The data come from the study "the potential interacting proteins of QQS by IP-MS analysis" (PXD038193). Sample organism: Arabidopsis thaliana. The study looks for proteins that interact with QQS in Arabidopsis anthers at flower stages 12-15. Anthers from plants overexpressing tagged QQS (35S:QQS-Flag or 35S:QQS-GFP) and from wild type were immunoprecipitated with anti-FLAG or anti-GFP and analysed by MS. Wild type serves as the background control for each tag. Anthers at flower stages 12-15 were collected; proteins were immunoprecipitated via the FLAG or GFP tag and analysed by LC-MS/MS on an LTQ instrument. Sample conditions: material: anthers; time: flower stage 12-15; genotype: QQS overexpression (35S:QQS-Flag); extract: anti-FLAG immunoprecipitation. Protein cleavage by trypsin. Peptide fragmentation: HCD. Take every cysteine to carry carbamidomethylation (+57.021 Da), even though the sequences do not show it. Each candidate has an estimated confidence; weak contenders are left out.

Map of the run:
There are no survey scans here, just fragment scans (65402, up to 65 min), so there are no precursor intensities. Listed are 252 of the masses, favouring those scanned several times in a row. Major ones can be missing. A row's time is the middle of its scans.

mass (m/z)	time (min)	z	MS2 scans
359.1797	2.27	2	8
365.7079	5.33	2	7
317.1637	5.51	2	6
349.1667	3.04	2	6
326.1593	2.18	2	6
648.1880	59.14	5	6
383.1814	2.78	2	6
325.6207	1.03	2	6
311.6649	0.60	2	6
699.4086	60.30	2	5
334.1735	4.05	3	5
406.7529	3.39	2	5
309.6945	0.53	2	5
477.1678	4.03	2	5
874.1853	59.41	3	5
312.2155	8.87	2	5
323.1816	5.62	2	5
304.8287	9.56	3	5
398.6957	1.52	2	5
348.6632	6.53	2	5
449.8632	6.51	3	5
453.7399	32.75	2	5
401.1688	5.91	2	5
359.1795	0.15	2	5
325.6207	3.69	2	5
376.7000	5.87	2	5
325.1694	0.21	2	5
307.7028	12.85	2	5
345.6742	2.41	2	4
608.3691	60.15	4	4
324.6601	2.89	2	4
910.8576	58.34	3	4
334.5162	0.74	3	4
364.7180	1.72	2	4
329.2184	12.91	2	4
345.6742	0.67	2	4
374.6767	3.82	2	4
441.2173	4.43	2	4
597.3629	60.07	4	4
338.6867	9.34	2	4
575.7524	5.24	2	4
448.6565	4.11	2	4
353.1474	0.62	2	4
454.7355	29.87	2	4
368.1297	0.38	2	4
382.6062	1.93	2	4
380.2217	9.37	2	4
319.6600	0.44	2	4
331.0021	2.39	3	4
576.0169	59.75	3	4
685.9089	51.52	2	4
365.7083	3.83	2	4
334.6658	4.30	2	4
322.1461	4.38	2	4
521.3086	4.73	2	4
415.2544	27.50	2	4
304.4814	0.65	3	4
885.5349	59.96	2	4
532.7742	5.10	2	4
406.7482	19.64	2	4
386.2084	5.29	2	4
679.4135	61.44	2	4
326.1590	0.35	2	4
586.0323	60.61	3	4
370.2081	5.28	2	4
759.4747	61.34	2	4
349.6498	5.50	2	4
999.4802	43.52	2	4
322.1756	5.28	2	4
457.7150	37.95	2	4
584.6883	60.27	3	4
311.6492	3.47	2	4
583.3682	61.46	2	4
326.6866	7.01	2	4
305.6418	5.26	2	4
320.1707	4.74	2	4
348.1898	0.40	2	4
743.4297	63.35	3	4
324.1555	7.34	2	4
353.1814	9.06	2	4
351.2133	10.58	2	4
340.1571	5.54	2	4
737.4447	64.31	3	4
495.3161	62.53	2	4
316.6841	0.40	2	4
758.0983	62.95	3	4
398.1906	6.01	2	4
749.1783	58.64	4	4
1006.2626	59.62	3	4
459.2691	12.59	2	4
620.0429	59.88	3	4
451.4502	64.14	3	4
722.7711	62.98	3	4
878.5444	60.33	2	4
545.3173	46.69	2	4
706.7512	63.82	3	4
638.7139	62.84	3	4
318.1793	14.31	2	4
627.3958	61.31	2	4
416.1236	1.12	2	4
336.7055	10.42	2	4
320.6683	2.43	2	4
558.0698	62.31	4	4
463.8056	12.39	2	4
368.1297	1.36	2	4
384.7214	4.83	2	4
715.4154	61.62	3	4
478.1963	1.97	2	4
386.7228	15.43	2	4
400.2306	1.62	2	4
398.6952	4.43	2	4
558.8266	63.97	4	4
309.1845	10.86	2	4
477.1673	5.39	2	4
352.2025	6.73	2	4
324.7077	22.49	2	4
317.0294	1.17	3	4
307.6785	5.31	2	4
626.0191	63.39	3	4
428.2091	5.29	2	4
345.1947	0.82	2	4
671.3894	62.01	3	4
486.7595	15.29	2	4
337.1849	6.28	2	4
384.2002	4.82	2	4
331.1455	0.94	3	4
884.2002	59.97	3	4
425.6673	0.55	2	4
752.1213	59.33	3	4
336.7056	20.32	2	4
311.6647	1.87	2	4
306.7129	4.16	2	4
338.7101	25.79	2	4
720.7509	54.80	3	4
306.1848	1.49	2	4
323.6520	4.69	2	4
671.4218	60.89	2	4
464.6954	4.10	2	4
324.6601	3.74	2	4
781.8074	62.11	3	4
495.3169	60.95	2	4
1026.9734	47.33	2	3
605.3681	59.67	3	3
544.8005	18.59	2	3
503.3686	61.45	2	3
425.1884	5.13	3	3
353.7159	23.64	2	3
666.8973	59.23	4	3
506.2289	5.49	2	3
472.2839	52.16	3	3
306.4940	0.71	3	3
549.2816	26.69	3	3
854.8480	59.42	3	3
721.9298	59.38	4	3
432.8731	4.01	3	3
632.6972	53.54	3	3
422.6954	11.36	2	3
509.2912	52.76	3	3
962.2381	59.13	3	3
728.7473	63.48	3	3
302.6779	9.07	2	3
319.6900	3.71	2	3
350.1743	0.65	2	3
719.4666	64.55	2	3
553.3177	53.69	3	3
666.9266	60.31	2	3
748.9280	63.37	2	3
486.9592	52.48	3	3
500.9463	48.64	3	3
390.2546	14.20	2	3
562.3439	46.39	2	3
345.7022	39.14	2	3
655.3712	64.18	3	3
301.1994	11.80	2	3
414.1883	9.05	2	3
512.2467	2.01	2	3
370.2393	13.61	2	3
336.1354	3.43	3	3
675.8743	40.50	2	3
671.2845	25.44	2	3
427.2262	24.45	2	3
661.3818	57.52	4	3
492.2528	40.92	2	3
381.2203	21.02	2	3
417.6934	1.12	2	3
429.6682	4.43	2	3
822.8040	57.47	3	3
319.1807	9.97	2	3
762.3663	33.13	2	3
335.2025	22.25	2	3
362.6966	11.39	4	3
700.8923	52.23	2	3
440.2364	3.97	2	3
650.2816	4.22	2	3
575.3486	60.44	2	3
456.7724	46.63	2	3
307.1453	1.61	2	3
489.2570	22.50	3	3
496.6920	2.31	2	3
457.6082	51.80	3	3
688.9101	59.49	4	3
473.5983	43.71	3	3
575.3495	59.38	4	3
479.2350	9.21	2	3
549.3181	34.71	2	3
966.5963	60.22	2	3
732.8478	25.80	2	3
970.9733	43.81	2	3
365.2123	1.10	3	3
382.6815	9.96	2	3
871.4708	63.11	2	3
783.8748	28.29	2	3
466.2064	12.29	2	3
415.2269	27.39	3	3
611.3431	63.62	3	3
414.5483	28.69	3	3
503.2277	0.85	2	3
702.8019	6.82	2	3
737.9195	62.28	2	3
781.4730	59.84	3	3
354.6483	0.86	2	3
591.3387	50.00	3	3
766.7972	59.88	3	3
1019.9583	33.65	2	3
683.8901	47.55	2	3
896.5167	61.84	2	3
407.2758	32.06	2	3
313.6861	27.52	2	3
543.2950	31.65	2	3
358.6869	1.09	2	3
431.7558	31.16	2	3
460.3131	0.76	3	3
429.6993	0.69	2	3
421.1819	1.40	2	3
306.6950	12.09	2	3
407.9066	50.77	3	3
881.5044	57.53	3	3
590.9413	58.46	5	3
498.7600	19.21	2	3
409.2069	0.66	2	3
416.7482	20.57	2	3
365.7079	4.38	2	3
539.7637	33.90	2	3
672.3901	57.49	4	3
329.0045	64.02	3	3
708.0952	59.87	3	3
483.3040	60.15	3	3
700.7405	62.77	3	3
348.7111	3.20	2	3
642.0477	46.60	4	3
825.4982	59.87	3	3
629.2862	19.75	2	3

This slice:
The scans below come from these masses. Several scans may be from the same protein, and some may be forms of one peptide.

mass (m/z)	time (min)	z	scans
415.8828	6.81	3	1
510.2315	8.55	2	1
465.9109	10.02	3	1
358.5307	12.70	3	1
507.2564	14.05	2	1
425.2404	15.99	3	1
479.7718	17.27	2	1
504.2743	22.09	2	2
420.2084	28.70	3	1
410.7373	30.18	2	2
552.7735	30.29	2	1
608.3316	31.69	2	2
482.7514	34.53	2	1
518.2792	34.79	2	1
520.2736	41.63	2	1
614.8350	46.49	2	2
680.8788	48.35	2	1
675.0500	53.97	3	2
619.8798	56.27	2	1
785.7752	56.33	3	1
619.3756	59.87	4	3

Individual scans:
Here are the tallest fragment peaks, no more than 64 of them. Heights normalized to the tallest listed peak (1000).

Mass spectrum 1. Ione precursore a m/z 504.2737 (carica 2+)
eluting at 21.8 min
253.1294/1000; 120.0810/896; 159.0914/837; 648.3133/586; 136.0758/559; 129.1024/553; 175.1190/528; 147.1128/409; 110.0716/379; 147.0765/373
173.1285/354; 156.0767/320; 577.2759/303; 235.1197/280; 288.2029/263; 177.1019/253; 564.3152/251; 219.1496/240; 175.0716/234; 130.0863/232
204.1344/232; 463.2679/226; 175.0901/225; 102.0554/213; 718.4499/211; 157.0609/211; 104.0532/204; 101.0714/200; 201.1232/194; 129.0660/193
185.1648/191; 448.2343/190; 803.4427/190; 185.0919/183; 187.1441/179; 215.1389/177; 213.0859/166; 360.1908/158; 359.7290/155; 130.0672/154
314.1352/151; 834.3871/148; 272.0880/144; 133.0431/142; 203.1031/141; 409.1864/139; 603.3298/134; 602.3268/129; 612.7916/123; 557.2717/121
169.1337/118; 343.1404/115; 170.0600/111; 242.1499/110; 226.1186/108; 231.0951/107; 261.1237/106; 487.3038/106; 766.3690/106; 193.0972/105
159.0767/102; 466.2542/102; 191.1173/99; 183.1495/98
Possible peptides:
- SSDPYVIVK [0.90]
From: Protein C2-DOMAIN ABA-RELATED 11 (CAR11, Q9FIK8)
Annotated peaks: 147.1128 = y_1, 718.4499 = y_6, 359.7290 = y_6(2+), 175.0716 = b_2, 129.1024 = y_1-18, 130.0863 = y_1-17, 157.0609 = b_2-18, 272.0880 = b_3-18, 147.0765 = a_2, 136.0758 = imm Y

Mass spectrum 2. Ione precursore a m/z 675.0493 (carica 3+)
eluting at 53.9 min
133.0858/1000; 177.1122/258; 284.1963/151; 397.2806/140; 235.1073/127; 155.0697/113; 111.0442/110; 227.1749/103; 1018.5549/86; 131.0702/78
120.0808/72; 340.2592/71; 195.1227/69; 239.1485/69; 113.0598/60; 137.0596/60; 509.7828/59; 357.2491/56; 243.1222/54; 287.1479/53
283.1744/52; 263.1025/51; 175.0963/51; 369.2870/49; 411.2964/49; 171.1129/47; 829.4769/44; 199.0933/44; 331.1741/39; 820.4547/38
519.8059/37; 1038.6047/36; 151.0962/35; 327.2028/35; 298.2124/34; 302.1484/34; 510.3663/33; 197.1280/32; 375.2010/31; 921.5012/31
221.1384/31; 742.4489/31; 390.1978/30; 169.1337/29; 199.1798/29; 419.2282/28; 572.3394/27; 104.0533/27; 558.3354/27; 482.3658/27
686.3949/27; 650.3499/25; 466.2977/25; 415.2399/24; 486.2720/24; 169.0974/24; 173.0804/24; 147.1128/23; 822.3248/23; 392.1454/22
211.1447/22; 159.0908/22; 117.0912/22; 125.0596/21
Possible peptides:
- VGVPVLGVVENMSGLSQPLK [0.90]
From: Cytosolic Fe-S cluster assembly factor NBP35 (NBP35, Q8H1Q2)
Annotated peaks: 147.1128 = y_1, 357.2491 = y_3, 572.3394 = y_5, 742.4489 = y_7, 829.4769 = y_8, 415.2399 = y_8(2+), 104.0533 = imm M
Probably mixed in: DFEEPGFLAPTGLFLGGEK (3+, m/z 675.34): 263.1025 = b_2, 390.1978 = y_4, 392.1454 = b_3, 650.3499 = y_6, 820.4547 = y_8, 822.3248 = b_7, 921.5012 = y_9, 1018.5549 = y_10

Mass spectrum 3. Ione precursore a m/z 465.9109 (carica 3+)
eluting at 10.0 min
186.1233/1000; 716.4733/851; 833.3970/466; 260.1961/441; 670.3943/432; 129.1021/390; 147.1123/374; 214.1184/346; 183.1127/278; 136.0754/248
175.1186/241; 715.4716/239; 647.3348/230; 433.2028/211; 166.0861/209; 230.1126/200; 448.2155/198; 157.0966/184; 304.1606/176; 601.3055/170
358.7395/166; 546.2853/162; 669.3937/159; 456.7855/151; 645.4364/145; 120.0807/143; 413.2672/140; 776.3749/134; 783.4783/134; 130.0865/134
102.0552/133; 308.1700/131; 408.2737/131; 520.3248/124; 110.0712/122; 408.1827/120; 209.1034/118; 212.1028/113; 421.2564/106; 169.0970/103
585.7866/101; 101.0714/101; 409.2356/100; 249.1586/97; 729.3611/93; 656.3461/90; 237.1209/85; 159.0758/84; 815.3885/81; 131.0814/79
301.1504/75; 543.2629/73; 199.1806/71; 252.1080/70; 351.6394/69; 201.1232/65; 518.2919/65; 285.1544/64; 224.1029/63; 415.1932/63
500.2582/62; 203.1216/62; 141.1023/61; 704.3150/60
Possible peptides: no reliable match

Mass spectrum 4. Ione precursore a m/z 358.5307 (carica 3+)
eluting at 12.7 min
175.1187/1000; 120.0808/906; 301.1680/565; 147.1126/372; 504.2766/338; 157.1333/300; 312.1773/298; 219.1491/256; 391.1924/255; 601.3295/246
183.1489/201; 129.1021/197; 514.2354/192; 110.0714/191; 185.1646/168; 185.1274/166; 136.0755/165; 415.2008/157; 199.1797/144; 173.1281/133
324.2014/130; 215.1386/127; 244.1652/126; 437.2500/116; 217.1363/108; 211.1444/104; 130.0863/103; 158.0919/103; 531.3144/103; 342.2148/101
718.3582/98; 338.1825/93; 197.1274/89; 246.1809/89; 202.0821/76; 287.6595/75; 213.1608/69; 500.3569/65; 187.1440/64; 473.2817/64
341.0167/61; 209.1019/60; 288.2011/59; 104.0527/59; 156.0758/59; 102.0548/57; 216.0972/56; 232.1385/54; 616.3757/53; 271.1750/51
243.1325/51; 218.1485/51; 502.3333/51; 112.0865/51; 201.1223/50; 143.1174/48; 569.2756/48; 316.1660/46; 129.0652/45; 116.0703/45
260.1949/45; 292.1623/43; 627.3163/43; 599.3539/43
Possible peptides:
- LLESGHVYR [0.99]
From: Glutamate--tRNA ligase, chloroplastic/mitochondrial (OVA3, Q9FEA2)
Annotated peaks: 175.1187 = y_1, 338.1825 = y_2, 437.2500 = y_3, 287.6595 = y_4(2+), 316.1660 = y_5(2+), 718.3582 = y_6, 158.0919 = y_1-17, 415.2008 = y_7-18(2+), 199.1797 = a_2, 102.0548 = imm E, 110.0714 = imm H, 112.0865 = imm R-17, 136.0755 = imm Y

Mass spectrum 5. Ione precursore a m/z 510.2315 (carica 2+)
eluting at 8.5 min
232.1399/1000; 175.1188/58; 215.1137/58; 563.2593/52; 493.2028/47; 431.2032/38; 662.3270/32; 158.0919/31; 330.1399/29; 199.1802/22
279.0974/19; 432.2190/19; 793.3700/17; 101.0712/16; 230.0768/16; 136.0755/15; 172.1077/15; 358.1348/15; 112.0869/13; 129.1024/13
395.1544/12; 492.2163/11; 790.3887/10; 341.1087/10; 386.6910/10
Possible peptides:
- DNQVMQER [0.99]
From: Putative elongation factor TypA-like SVR3, chloroplastic (SVR3, F4K410)
Annotated peaks: 175.1188 = y_1, 432.2190 = y_3, 563.2593 = y_4, 662.3270 = y_5, 790.3887 = y_6, 230.0768 = b_2, 358.1348 = b_3, 158.0919 = y_1-17, 386.6910 = y_6-18(2+), 341.1087 = b_3-17, 330.1399 = a_3, 101.0712 = imm Q, 112.0869 = imm R-17

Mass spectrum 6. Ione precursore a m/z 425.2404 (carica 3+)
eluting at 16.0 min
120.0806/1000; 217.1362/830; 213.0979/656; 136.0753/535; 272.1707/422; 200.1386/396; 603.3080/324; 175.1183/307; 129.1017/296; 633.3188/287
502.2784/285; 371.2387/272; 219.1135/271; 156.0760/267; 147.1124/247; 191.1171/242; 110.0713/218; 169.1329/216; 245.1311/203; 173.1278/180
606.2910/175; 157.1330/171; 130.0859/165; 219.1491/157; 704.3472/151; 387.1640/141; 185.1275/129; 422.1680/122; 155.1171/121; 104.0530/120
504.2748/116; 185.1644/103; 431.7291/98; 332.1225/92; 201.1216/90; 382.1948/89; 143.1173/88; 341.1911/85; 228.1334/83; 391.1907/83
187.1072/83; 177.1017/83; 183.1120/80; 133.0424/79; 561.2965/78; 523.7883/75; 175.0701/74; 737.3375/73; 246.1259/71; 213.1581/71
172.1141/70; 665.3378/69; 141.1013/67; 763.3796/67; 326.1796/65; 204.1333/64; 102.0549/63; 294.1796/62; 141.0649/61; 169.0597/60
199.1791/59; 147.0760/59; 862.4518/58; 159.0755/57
Possible peptides:
- NIAIVAHVDHGK [0.99]
From: Putative elongation factor TypA-like SVR3, chloroplastic (SVR3, F4K410)
Annotated peaks: 147.1124 = y_1, 204.1333 = y_2, 341.1911 = y_3, 763.3796 = y_7, 382.1948 = y_7(2+), 862.4518 = y_8, 431.7291 = y_8(2+), 523.7883 = y_10(2+), 228.1334 = b_2, 129.1017 = y_1-18, 130.0859 = y_1-17, 187.1072 = y_2-17, 200.1386 = a_2, 110.0713 = imm H

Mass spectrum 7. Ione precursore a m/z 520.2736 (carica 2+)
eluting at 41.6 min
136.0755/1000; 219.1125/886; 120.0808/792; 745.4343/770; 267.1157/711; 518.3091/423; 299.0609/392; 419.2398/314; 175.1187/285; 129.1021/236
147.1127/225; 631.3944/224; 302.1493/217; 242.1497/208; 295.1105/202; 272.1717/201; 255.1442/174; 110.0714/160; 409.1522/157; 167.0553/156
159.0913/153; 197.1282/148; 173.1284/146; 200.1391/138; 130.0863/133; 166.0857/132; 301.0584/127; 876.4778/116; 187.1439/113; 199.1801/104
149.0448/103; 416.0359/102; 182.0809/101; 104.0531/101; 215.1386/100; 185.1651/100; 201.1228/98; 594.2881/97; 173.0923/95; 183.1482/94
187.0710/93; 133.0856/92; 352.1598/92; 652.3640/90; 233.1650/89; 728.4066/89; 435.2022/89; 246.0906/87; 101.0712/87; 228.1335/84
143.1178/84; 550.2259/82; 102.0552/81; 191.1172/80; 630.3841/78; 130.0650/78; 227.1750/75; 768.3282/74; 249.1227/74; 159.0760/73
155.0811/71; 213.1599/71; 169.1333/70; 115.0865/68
Possible peptides:
- YMNLVFPR [0.99]
From: Coronatine-insensitive protein 1 (COI1, O04197)
Annotated peaks: 175.1187 = y_1, 272.1717 = y_2, 419.2398 = y_3, 518.3091 = y_4, 631.3944 = y_5, 745.4343 = y_6, 876.4778 = y_7, 295.1105 = b_2, 409.1522 = b_3, 255.1442 = y_2-17, 728.4066 = y_6-17, 267.1157 = a_2, 185.1651 = internal LV-28, 200.1391 = internal NL-28, 213.1599 = internal LV, 228.1335 = internal NL, 246.0906 = internal MN, 104.0531 = imm M, 120.0808 = imm F, 136.0755 = imm Y

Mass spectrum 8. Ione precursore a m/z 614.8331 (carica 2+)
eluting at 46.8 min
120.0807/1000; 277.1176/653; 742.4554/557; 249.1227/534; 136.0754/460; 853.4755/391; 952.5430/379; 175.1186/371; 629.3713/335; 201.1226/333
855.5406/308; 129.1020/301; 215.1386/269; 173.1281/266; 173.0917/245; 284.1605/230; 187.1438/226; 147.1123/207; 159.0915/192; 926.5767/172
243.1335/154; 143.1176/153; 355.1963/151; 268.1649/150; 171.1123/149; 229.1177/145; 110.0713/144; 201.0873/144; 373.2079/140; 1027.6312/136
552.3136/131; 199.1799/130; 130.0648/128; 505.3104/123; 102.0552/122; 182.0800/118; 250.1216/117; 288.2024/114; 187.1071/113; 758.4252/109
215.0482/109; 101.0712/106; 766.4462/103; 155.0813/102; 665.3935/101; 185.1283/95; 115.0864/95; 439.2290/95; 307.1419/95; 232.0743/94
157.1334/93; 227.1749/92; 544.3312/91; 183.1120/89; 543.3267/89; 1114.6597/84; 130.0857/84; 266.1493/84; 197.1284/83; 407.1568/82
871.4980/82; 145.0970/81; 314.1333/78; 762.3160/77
Possible peptides:
- FEVSTLLYTR [0.99]
From: Ribosomal RNA-processing protein 40 (At2g25355, A0A178VR99)
Annotated peaks: 175.1186 = y_1, 439.2290 = y_3, 552.3136 = y_4, 665.3935 = y_5, 766.4462 = y_6, 853.4755 = y_7, 952.5430 = y_8, 277.1176 = b_2, 249.1227 = a_2, 102.0552 = imm E, 120.0807 = imm F, 136.0754 = imm Y

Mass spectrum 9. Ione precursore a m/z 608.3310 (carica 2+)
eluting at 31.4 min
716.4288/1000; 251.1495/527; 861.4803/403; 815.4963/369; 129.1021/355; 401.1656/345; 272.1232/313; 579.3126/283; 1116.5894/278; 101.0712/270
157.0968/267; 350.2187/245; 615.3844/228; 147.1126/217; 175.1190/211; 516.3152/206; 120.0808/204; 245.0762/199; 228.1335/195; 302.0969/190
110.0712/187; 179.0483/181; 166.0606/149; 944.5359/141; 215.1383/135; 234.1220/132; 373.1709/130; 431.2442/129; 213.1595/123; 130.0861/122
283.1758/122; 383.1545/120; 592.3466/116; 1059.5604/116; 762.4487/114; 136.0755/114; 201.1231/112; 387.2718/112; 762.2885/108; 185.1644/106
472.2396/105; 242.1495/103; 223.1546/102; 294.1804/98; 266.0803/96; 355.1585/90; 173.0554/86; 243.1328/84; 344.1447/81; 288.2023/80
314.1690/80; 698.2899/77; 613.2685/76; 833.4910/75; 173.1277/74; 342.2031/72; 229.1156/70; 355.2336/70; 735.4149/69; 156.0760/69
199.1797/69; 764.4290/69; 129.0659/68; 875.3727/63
Possible peptides:
- VGDEVTVEVLR [0.99]
From: Protease Do-like 1, chloroplastic (DEGP1, O22609)
Annotated peaks: 175.1190 = y_1, 288.2023 = y_2, 387.2718 = y_3, 516.3152 = y_4, 615.3844 = y_5, 716.4288 = y_6, 815.4963 = y_7, 944.5359 = y_8, 1059.5604 = y_9, 1116.5894 = y_10, 157.0968 = b_2, 272.1232 = b_3, 401.1656 = b_4, 383.1545 = b_4-18, 129.1021 = a_2, 373.1709 = a_4, 302.0969 = internal GDE, 342.2031 = internal EVL, 344.1447 = internal DEV
Probably mixed in: LHVIELGAQPGKPSFTK (3+, m/z 608.01): 147.1126 = y_1, 251.1495 = b_2, 350.2187 = b_3, 579.3126 = y_5, 592.3466 = b_5, 762.4487 = b_7, 764.4290 = y_7, 833.4910 = b_8, 861.4803 = y_8

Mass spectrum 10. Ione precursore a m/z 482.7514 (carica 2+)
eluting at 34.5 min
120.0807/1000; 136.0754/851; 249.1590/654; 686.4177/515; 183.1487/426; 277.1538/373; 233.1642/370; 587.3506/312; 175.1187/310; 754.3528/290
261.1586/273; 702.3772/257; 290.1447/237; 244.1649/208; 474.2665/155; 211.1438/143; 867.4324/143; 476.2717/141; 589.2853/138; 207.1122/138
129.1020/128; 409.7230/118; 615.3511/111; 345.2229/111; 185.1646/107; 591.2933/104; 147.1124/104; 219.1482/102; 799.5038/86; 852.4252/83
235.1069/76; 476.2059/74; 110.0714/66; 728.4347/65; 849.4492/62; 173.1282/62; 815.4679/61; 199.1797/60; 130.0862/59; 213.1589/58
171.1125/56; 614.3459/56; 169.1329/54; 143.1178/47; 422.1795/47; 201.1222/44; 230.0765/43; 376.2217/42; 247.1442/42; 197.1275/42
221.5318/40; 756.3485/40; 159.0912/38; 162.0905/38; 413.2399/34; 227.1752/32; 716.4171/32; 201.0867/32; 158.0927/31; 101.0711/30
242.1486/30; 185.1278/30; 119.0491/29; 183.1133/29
Possible peptides:
- PLYDLMGR [0.98]
From: NEDD8-activating enzyme E1 catalytic subunit (ECR1, O65041)
Annotated peaks: 175.1187 = y_1, 476.2717 = y_4, 591.2933 = y_5, 754.3528 = y_6, 867.4324 = y_7, 211.1438 = b_2, 158.0927 = y_1-17, 183.1487 = a_2, 136.0754 = imm Y

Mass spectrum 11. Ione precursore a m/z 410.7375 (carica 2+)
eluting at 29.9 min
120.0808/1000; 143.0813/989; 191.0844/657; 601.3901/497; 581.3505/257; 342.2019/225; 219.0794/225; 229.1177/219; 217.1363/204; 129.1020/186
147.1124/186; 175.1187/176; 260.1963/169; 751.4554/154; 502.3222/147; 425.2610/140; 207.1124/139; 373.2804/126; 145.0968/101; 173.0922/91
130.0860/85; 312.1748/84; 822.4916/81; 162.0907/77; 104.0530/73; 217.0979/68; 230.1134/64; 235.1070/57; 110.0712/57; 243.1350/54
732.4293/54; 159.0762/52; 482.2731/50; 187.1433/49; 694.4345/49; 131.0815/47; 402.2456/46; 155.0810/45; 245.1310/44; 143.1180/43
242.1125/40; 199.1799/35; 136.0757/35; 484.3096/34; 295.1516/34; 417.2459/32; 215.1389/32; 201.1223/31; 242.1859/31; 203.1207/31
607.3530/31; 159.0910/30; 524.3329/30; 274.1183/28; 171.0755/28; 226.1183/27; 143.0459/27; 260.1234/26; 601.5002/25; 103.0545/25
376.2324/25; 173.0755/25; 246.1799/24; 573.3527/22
Possible peptides:
- SMVELLK with an M+1 precursor [0.90]
Annotated peaks: 147.1124 = y_1, 260.1963 = y_2, 373.2804 = y_3, 502.3222 = y_4, 601.3901 = y_5, 732.4293 = y_6, 219.0794 = b_2, 129.1020 = y_1-18, 130.0860 = y_1-17, 242.1859 = y_2-18, 484.3096 = y_4-18, 191.0844 = a_2, 342.2019 = internal VEL, 104.0530 = imm M

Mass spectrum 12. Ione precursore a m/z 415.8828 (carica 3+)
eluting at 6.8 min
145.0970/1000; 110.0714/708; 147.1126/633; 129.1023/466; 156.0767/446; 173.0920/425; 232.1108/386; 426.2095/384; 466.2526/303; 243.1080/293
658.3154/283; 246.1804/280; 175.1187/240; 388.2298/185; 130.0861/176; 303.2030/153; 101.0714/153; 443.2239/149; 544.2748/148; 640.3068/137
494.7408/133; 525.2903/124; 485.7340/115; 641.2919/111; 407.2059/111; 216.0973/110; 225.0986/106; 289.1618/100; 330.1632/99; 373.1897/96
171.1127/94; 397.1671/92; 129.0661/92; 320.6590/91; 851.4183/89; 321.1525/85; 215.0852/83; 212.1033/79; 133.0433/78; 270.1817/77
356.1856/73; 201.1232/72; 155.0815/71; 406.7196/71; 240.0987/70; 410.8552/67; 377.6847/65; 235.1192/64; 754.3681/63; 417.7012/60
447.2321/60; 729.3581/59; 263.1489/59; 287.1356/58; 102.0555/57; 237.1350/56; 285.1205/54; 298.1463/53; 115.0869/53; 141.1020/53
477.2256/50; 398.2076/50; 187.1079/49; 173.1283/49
Possible peptides:
- LSYKNDHVNR [0.99]
From: PUM13 (AXX17_At5g41030, A0A178UQS3)
Annotated peaks: 175.1187 = y_1, 289.1618 = y_2, 388.2298 = y_3, 525.2903 = y_4, 263.1489 = y_4(2+), 640.3068 = y_5, 320.6590 = y_5(2+), 754.3681 = y_6, 377.6847 = y_6(2+), 201.1232 = b_2, 173.1283 = a_2, 110.0714 = imm H

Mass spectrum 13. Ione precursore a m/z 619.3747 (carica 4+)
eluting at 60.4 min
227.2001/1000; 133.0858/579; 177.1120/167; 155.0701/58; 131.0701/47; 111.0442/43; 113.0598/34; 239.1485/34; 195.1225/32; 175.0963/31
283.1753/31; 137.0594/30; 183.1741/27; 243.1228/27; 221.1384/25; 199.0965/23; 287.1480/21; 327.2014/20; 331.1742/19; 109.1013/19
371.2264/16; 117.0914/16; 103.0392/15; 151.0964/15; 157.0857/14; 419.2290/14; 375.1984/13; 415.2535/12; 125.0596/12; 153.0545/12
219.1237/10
Possible peptides: unidentified

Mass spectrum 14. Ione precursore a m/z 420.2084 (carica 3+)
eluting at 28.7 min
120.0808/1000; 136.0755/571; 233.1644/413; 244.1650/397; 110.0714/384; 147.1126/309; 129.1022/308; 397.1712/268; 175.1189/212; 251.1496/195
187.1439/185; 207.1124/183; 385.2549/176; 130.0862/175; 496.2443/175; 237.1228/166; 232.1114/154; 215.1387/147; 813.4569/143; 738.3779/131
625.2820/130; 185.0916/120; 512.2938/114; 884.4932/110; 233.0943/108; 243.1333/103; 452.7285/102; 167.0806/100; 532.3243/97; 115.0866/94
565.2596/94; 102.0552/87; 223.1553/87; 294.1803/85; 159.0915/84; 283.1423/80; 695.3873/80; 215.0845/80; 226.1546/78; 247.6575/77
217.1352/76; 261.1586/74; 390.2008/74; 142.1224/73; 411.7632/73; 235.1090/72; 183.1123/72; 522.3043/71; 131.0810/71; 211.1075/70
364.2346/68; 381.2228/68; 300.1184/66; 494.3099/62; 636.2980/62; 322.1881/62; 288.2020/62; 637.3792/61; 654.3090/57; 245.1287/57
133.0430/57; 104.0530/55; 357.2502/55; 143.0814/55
Possible peptides:
- FIEMLEDHPK [0.99]
From: NEDD8-activating enzyme E1 catalytic subunit (ECR1, O65041)
Annotated peaks: 147.1126 = y_1, 244.1650 = y_2, 381.2228 = y_3, 496.2443 = y_4, 625.2820 = y_5, 738.3779 = y_6, 261.1586 = b_2, 390.2008 = b_3, 129.1022 = y_1-18, 130.0862 = y_1-17, 226.1546 = y_2-18, 233.1644 = a_2, 102.0552 = imm E, 104.0530 = imm M, 110.0714 = imm H, 120.0808 = imm F

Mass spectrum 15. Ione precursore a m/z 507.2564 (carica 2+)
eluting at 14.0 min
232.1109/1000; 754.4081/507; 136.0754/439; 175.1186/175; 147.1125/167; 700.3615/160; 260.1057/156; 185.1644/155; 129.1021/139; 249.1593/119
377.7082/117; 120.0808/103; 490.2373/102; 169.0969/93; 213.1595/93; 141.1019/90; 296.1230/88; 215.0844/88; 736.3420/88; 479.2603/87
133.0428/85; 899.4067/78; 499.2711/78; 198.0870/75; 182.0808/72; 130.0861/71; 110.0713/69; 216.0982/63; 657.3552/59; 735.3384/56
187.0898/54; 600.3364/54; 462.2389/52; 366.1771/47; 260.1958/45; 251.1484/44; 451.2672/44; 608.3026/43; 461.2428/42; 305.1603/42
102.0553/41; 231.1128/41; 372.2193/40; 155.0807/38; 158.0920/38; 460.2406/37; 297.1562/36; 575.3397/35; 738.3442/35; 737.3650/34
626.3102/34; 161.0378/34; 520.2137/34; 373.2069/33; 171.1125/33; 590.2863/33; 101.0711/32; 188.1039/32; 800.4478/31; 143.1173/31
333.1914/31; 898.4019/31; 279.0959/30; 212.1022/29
Possible peptides:
- CVPGPNIEK [0.95]
From: Putative elongation factor TypA-like SVR3, chloroplastic (SVR3, F4K410)
Annotated peaks: 147.1125 = y_1, 600.3364 = y_5, 657.3552 = y_6, 754.4081 = y_7, 377.7082 = y_7(2+), 260.1057 = b_2, 129.1021 = y_1-18, 130.0861 = y_1-17, 133.0428 = a_1, 232.1109 = a_2, 366.1771 = internal PGPN, 479.2603 = internal PGPNI, 608.3026 = internal PGPNIE, 102.0553 = imm E

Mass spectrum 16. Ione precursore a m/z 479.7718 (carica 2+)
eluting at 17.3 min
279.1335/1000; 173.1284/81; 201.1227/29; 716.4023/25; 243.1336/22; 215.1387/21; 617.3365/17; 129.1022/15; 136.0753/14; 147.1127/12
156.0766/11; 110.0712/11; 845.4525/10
Possible peptides:
- IEVTNLNR [0.90]
From: NEDD8-activating enzyme E1 catalytic subunit (ECR1, O65041)
Annotated peaks: 617.3365 = y_5, 716.4023 = y_6, 845.4525 = y_7, 243.1336 = b_2, 215.1387 = a_2

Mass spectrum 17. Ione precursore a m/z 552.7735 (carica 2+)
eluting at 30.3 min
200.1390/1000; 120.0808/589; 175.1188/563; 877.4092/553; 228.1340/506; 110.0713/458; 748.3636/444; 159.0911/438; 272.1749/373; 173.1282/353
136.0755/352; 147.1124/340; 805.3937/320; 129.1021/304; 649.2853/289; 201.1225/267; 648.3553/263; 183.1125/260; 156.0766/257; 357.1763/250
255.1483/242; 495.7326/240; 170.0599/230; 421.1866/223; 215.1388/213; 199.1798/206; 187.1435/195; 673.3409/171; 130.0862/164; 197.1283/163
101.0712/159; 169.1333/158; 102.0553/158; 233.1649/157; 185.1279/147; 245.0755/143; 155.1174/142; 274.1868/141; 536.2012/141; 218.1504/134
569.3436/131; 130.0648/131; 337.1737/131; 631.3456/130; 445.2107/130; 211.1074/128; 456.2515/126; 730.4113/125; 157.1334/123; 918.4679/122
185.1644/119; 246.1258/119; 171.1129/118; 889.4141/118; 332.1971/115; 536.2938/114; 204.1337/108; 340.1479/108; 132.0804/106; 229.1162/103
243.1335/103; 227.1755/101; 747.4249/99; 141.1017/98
Possible peptides:
- NLEVIDMDR [0.99]
From: NEDD8-activating enzyme E1 catalytic subunit (ECR1, O65041)
Annotated peaks: 175.1188 = y_1, 421.1866 = y_3, 748.3636 = y_6, 877.4092 = y_7, 228.1340 = b_2, 357.1763 = b_3, 211.1074 = b_2-17, 340.1479 = b_3-17, 200.1390 = a_2, 102.0553 = imm E

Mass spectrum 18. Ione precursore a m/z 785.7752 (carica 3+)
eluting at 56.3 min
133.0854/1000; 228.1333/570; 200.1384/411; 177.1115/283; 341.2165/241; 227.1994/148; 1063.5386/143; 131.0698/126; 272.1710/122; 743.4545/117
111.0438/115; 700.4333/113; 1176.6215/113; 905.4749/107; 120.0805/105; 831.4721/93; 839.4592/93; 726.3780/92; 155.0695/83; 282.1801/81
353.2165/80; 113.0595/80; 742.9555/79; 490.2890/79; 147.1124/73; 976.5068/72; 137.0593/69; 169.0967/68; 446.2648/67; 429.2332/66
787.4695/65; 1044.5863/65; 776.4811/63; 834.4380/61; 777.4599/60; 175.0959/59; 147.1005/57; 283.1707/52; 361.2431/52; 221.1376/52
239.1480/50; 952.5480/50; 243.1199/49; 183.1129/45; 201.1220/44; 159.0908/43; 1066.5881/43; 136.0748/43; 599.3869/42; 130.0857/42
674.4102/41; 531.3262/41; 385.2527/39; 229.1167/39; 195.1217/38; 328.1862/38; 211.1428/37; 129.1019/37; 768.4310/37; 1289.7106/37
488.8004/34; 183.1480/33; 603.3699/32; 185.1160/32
Possible peptides:
- NIIPAIASTNAIISAACALETLK [0.90]
From: NEDD8-activating enzyme E1 catalytic subunit (ECR1, O65041)
Annotated peaks: 147.1124 = y_1, 361.2431 = y_3, 490.2890 = y_4, 603.3699 = y_5, 674.4102 = y_6, 834.4380 = y_7, 905.4749 = y_8, 976.5068 = y_9, 1063.5386 = y_10, 1176.6215 = y_11, 1289.7106 = y_12, 228.1333 = b_2, 341.2165 = b_3, 1066.5881 = b_11, 129.1019 = y_1-18, 130.0857 = y_1-17, 200.1384 = a_2, 282.1801 = internal IPA, 353.2165 = internal PAIA

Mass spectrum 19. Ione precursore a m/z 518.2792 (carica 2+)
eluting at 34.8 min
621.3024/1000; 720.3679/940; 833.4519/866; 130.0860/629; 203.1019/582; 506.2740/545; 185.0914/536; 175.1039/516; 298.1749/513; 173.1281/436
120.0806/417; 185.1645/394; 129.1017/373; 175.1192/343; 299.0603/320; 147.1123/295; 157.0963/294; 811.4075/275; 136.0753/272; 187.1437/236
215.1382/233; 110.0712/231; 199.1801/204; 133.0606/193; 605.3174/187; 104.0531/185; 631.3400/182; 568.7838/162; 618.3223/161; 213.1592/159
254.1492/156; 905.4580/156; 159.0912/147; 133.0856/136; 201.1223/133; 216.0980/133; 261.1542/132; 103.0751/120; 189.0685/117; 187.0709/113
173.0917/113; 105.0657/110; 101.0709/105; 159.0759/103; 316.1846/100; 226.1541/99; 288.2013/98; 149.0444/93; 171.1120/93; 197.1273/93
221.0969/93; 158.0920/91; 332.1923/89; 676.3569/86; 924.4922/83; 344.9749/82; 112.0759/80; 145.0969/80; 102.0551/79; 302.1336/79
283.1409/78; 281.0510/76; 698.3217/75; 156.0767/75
Possible peptides:
- TTLVDSMLR [0.99]
From: Putative elongation factor TypA-like SVR3, chloroplastic (SVR3, F4K410)
Annotated peaks: 175.1192 = y_1, 288.2013 = y_2, 506.2740 = y_4, 621.3024 = y_5, 720.3679 = y_6, 833.4519 = y_7, 203.1019 = b_2, 316.1846 = b_3, 158.0920 = y_1-17, 185.0914 = b_2-18, 298.1749 = b_3-18, 302.1336 = internal VDS, 104.0531 = imm M
Probably mixed in: LIFHGDQILGEANK (3+, m/z 518.95): 147.1123 = y_1, 261.1542 = y_2, 332.1923 = y_3, 631.3400 = y_6, 811.4075 = b_7, 924.4922 = b_8

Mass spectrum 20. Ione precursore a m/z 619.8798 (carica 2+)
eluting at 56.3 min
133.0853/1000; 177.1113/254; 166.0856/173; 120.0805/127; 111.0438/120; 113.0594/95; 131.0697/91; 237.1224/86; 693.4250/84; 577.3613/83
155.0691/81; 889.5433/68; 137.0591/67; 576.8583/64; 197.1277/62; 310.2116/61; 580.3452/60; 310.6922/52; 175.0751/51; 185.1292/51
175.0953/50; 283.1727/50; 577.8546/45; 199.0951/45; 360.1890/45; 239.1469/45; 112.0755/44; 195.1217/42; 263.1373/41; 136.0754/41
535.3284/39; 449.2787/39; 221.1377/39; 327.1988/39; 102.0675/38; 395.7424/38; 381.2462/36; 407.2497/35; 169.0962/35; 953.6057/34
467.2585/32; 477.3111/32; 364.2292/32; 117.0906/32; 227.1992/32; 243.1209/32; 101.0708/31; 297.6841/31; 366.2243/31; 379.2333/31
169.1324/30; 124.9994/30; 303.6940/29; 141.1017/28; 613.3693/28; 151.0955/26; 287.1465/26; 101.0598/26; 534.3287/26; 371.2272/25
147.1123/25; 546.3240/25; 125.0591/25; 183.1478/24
Possible peptides:
- GPQLALLPVLAF [0.99]
From: Ribosomal RNA-processing protein 40 (At2g25355, A0A178VR99)
Annotated peaks: 166.0856 = y_1, 237.1224 = y_2, 449.2787 = y_4, 546.3240 = y_5, 467.2585 = b_5, 580.3452 = b_6, 693.4250 = b_7, 889.5433 = b_9, 101.0708 = imm Q, 120.0805 = imm F

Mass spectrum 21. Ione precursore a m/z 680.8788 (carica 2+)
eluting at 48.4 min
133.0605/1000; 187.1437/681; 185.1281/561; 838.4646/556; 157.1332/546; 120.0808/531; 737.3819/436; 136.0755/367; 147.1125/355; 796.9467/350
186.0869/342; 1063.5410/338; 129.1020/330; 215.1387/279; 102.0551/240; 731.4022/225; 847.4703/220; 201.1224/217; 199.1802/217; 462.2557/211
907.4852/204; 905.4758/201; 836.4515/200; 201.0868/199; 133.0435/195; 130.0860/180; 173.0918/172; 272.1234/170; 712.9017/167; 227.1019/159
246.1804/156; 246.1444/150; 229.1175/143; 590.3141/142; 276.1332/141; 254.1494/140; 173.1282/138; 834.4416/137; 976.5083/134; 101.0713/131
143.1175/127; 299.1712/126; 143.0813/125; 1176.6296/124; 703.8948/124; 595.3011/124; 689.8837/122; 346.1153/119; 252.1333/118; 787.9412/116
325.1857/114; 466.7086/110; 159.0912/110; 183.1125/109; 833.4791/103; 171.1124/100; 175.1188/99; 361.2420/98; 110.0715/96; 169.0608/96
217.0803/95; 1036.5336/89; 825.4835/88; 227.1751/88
Against scan 18, the neutral mass is about 994.56 Da lighter. The peaks in common include scan 18's y_1, y_3, y_7, y_8, y_9, y_10 and y_11.
Possible peptides:
- AIISAACALETLK [0.99]
From: NEDD8-activating enzyme E1 catalytic subunit (ECR1, O65041)
Annotated peaks: 147.1125 = y_1, 361.2420 = y_3, 834.4416 = y_7, 905.4758 = y_8, 976.5083 = y_9, 1063.5410 = y_10, 1176.6296 = y_11, 185.1281 = b_2, 129.1020 = y_1-18, 130.0860 = y_1-17, 157.1332 = a_2, 102.0551 = imm E, 133.0435 = imm C(cam)

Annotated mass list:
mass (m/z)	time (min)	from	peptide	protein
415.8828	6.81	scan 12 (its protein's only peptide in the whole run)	LSYKNDHVNR	PUM13 (A0A178UQS3) (rests on one peptide)
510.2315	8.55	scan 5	DNQVMQER	SVR3
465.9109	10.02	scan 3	unknown	-
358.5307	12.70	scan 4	LLESGHVYR	OVA3
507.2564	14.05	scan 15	CVPGPNIEK	SVR3
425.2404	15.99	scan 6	NIAIVAHVDHGK	SVR3
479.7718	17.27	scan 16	IEVTNLNR	ECR1
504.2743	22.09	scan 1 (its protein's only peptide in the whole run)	SSDPYVIVK	CAR11 (rests on one peptide)
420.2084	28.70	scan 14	FIEMLEDHPK	ECR1
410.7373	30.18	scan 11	SMVELLK with an M+1 precursor	-
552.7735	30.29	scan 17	NLEVIDMDR	ECR1
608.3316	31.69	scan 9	VGDEVTVEVLR	DEGP1
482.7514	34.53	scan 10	PLYDLMGR	ECR1
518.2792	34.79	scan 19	TTLVDSMLR	SVR3
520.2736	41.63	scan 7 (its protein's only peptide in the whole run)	YMNLVFPR	COI1 (rests on one peptide)
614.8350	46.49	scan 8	FEVSTLLYTR	Ribosomal RNA-processing protein 40 (A0A178VR99)
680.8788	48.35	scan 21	AIISAACALETLK	ECR1
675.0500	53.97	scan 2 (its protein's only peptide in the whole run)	VGVPVLGVVENMSGLSQPLK	NBP35 (rests on one peptide)
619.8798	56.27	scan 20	GPQLALLPVLAF	Ribosomal RNA-processing protein 40 (A0A178VR99)
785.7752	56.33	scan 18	NIIPAIASTNAIISAACALETLK	ECR1
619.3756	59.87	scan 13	likely an ethoxylated polymer, one of a series 44.026 Da apart in neutral mass	-

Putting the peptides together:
- Scans 5, 6, 15 and 19: 4 peptides of Putative elongation factor TypA-like SVR3, chloroplastic (SVR3, F4K410). These scans cover residues 84-104, 111-118 and 270-278 of its 675 residues.
- Scans 8 and 20: 2 peptides of Ribosomal RNA-processing protein 40 (At2g25355, A0A178VR99). These scans cover residues 98-109 and 120-129 of its 241 residues.
- Scans 10, 14, 16, 17, 18 and 21: 6 peptides of NEDD8-activating enzyme E1 catalytic subunit (ECR1, O65041). These scans cover residues 72-88, 283-305, 359-368 and 402-409 of its 454 residues.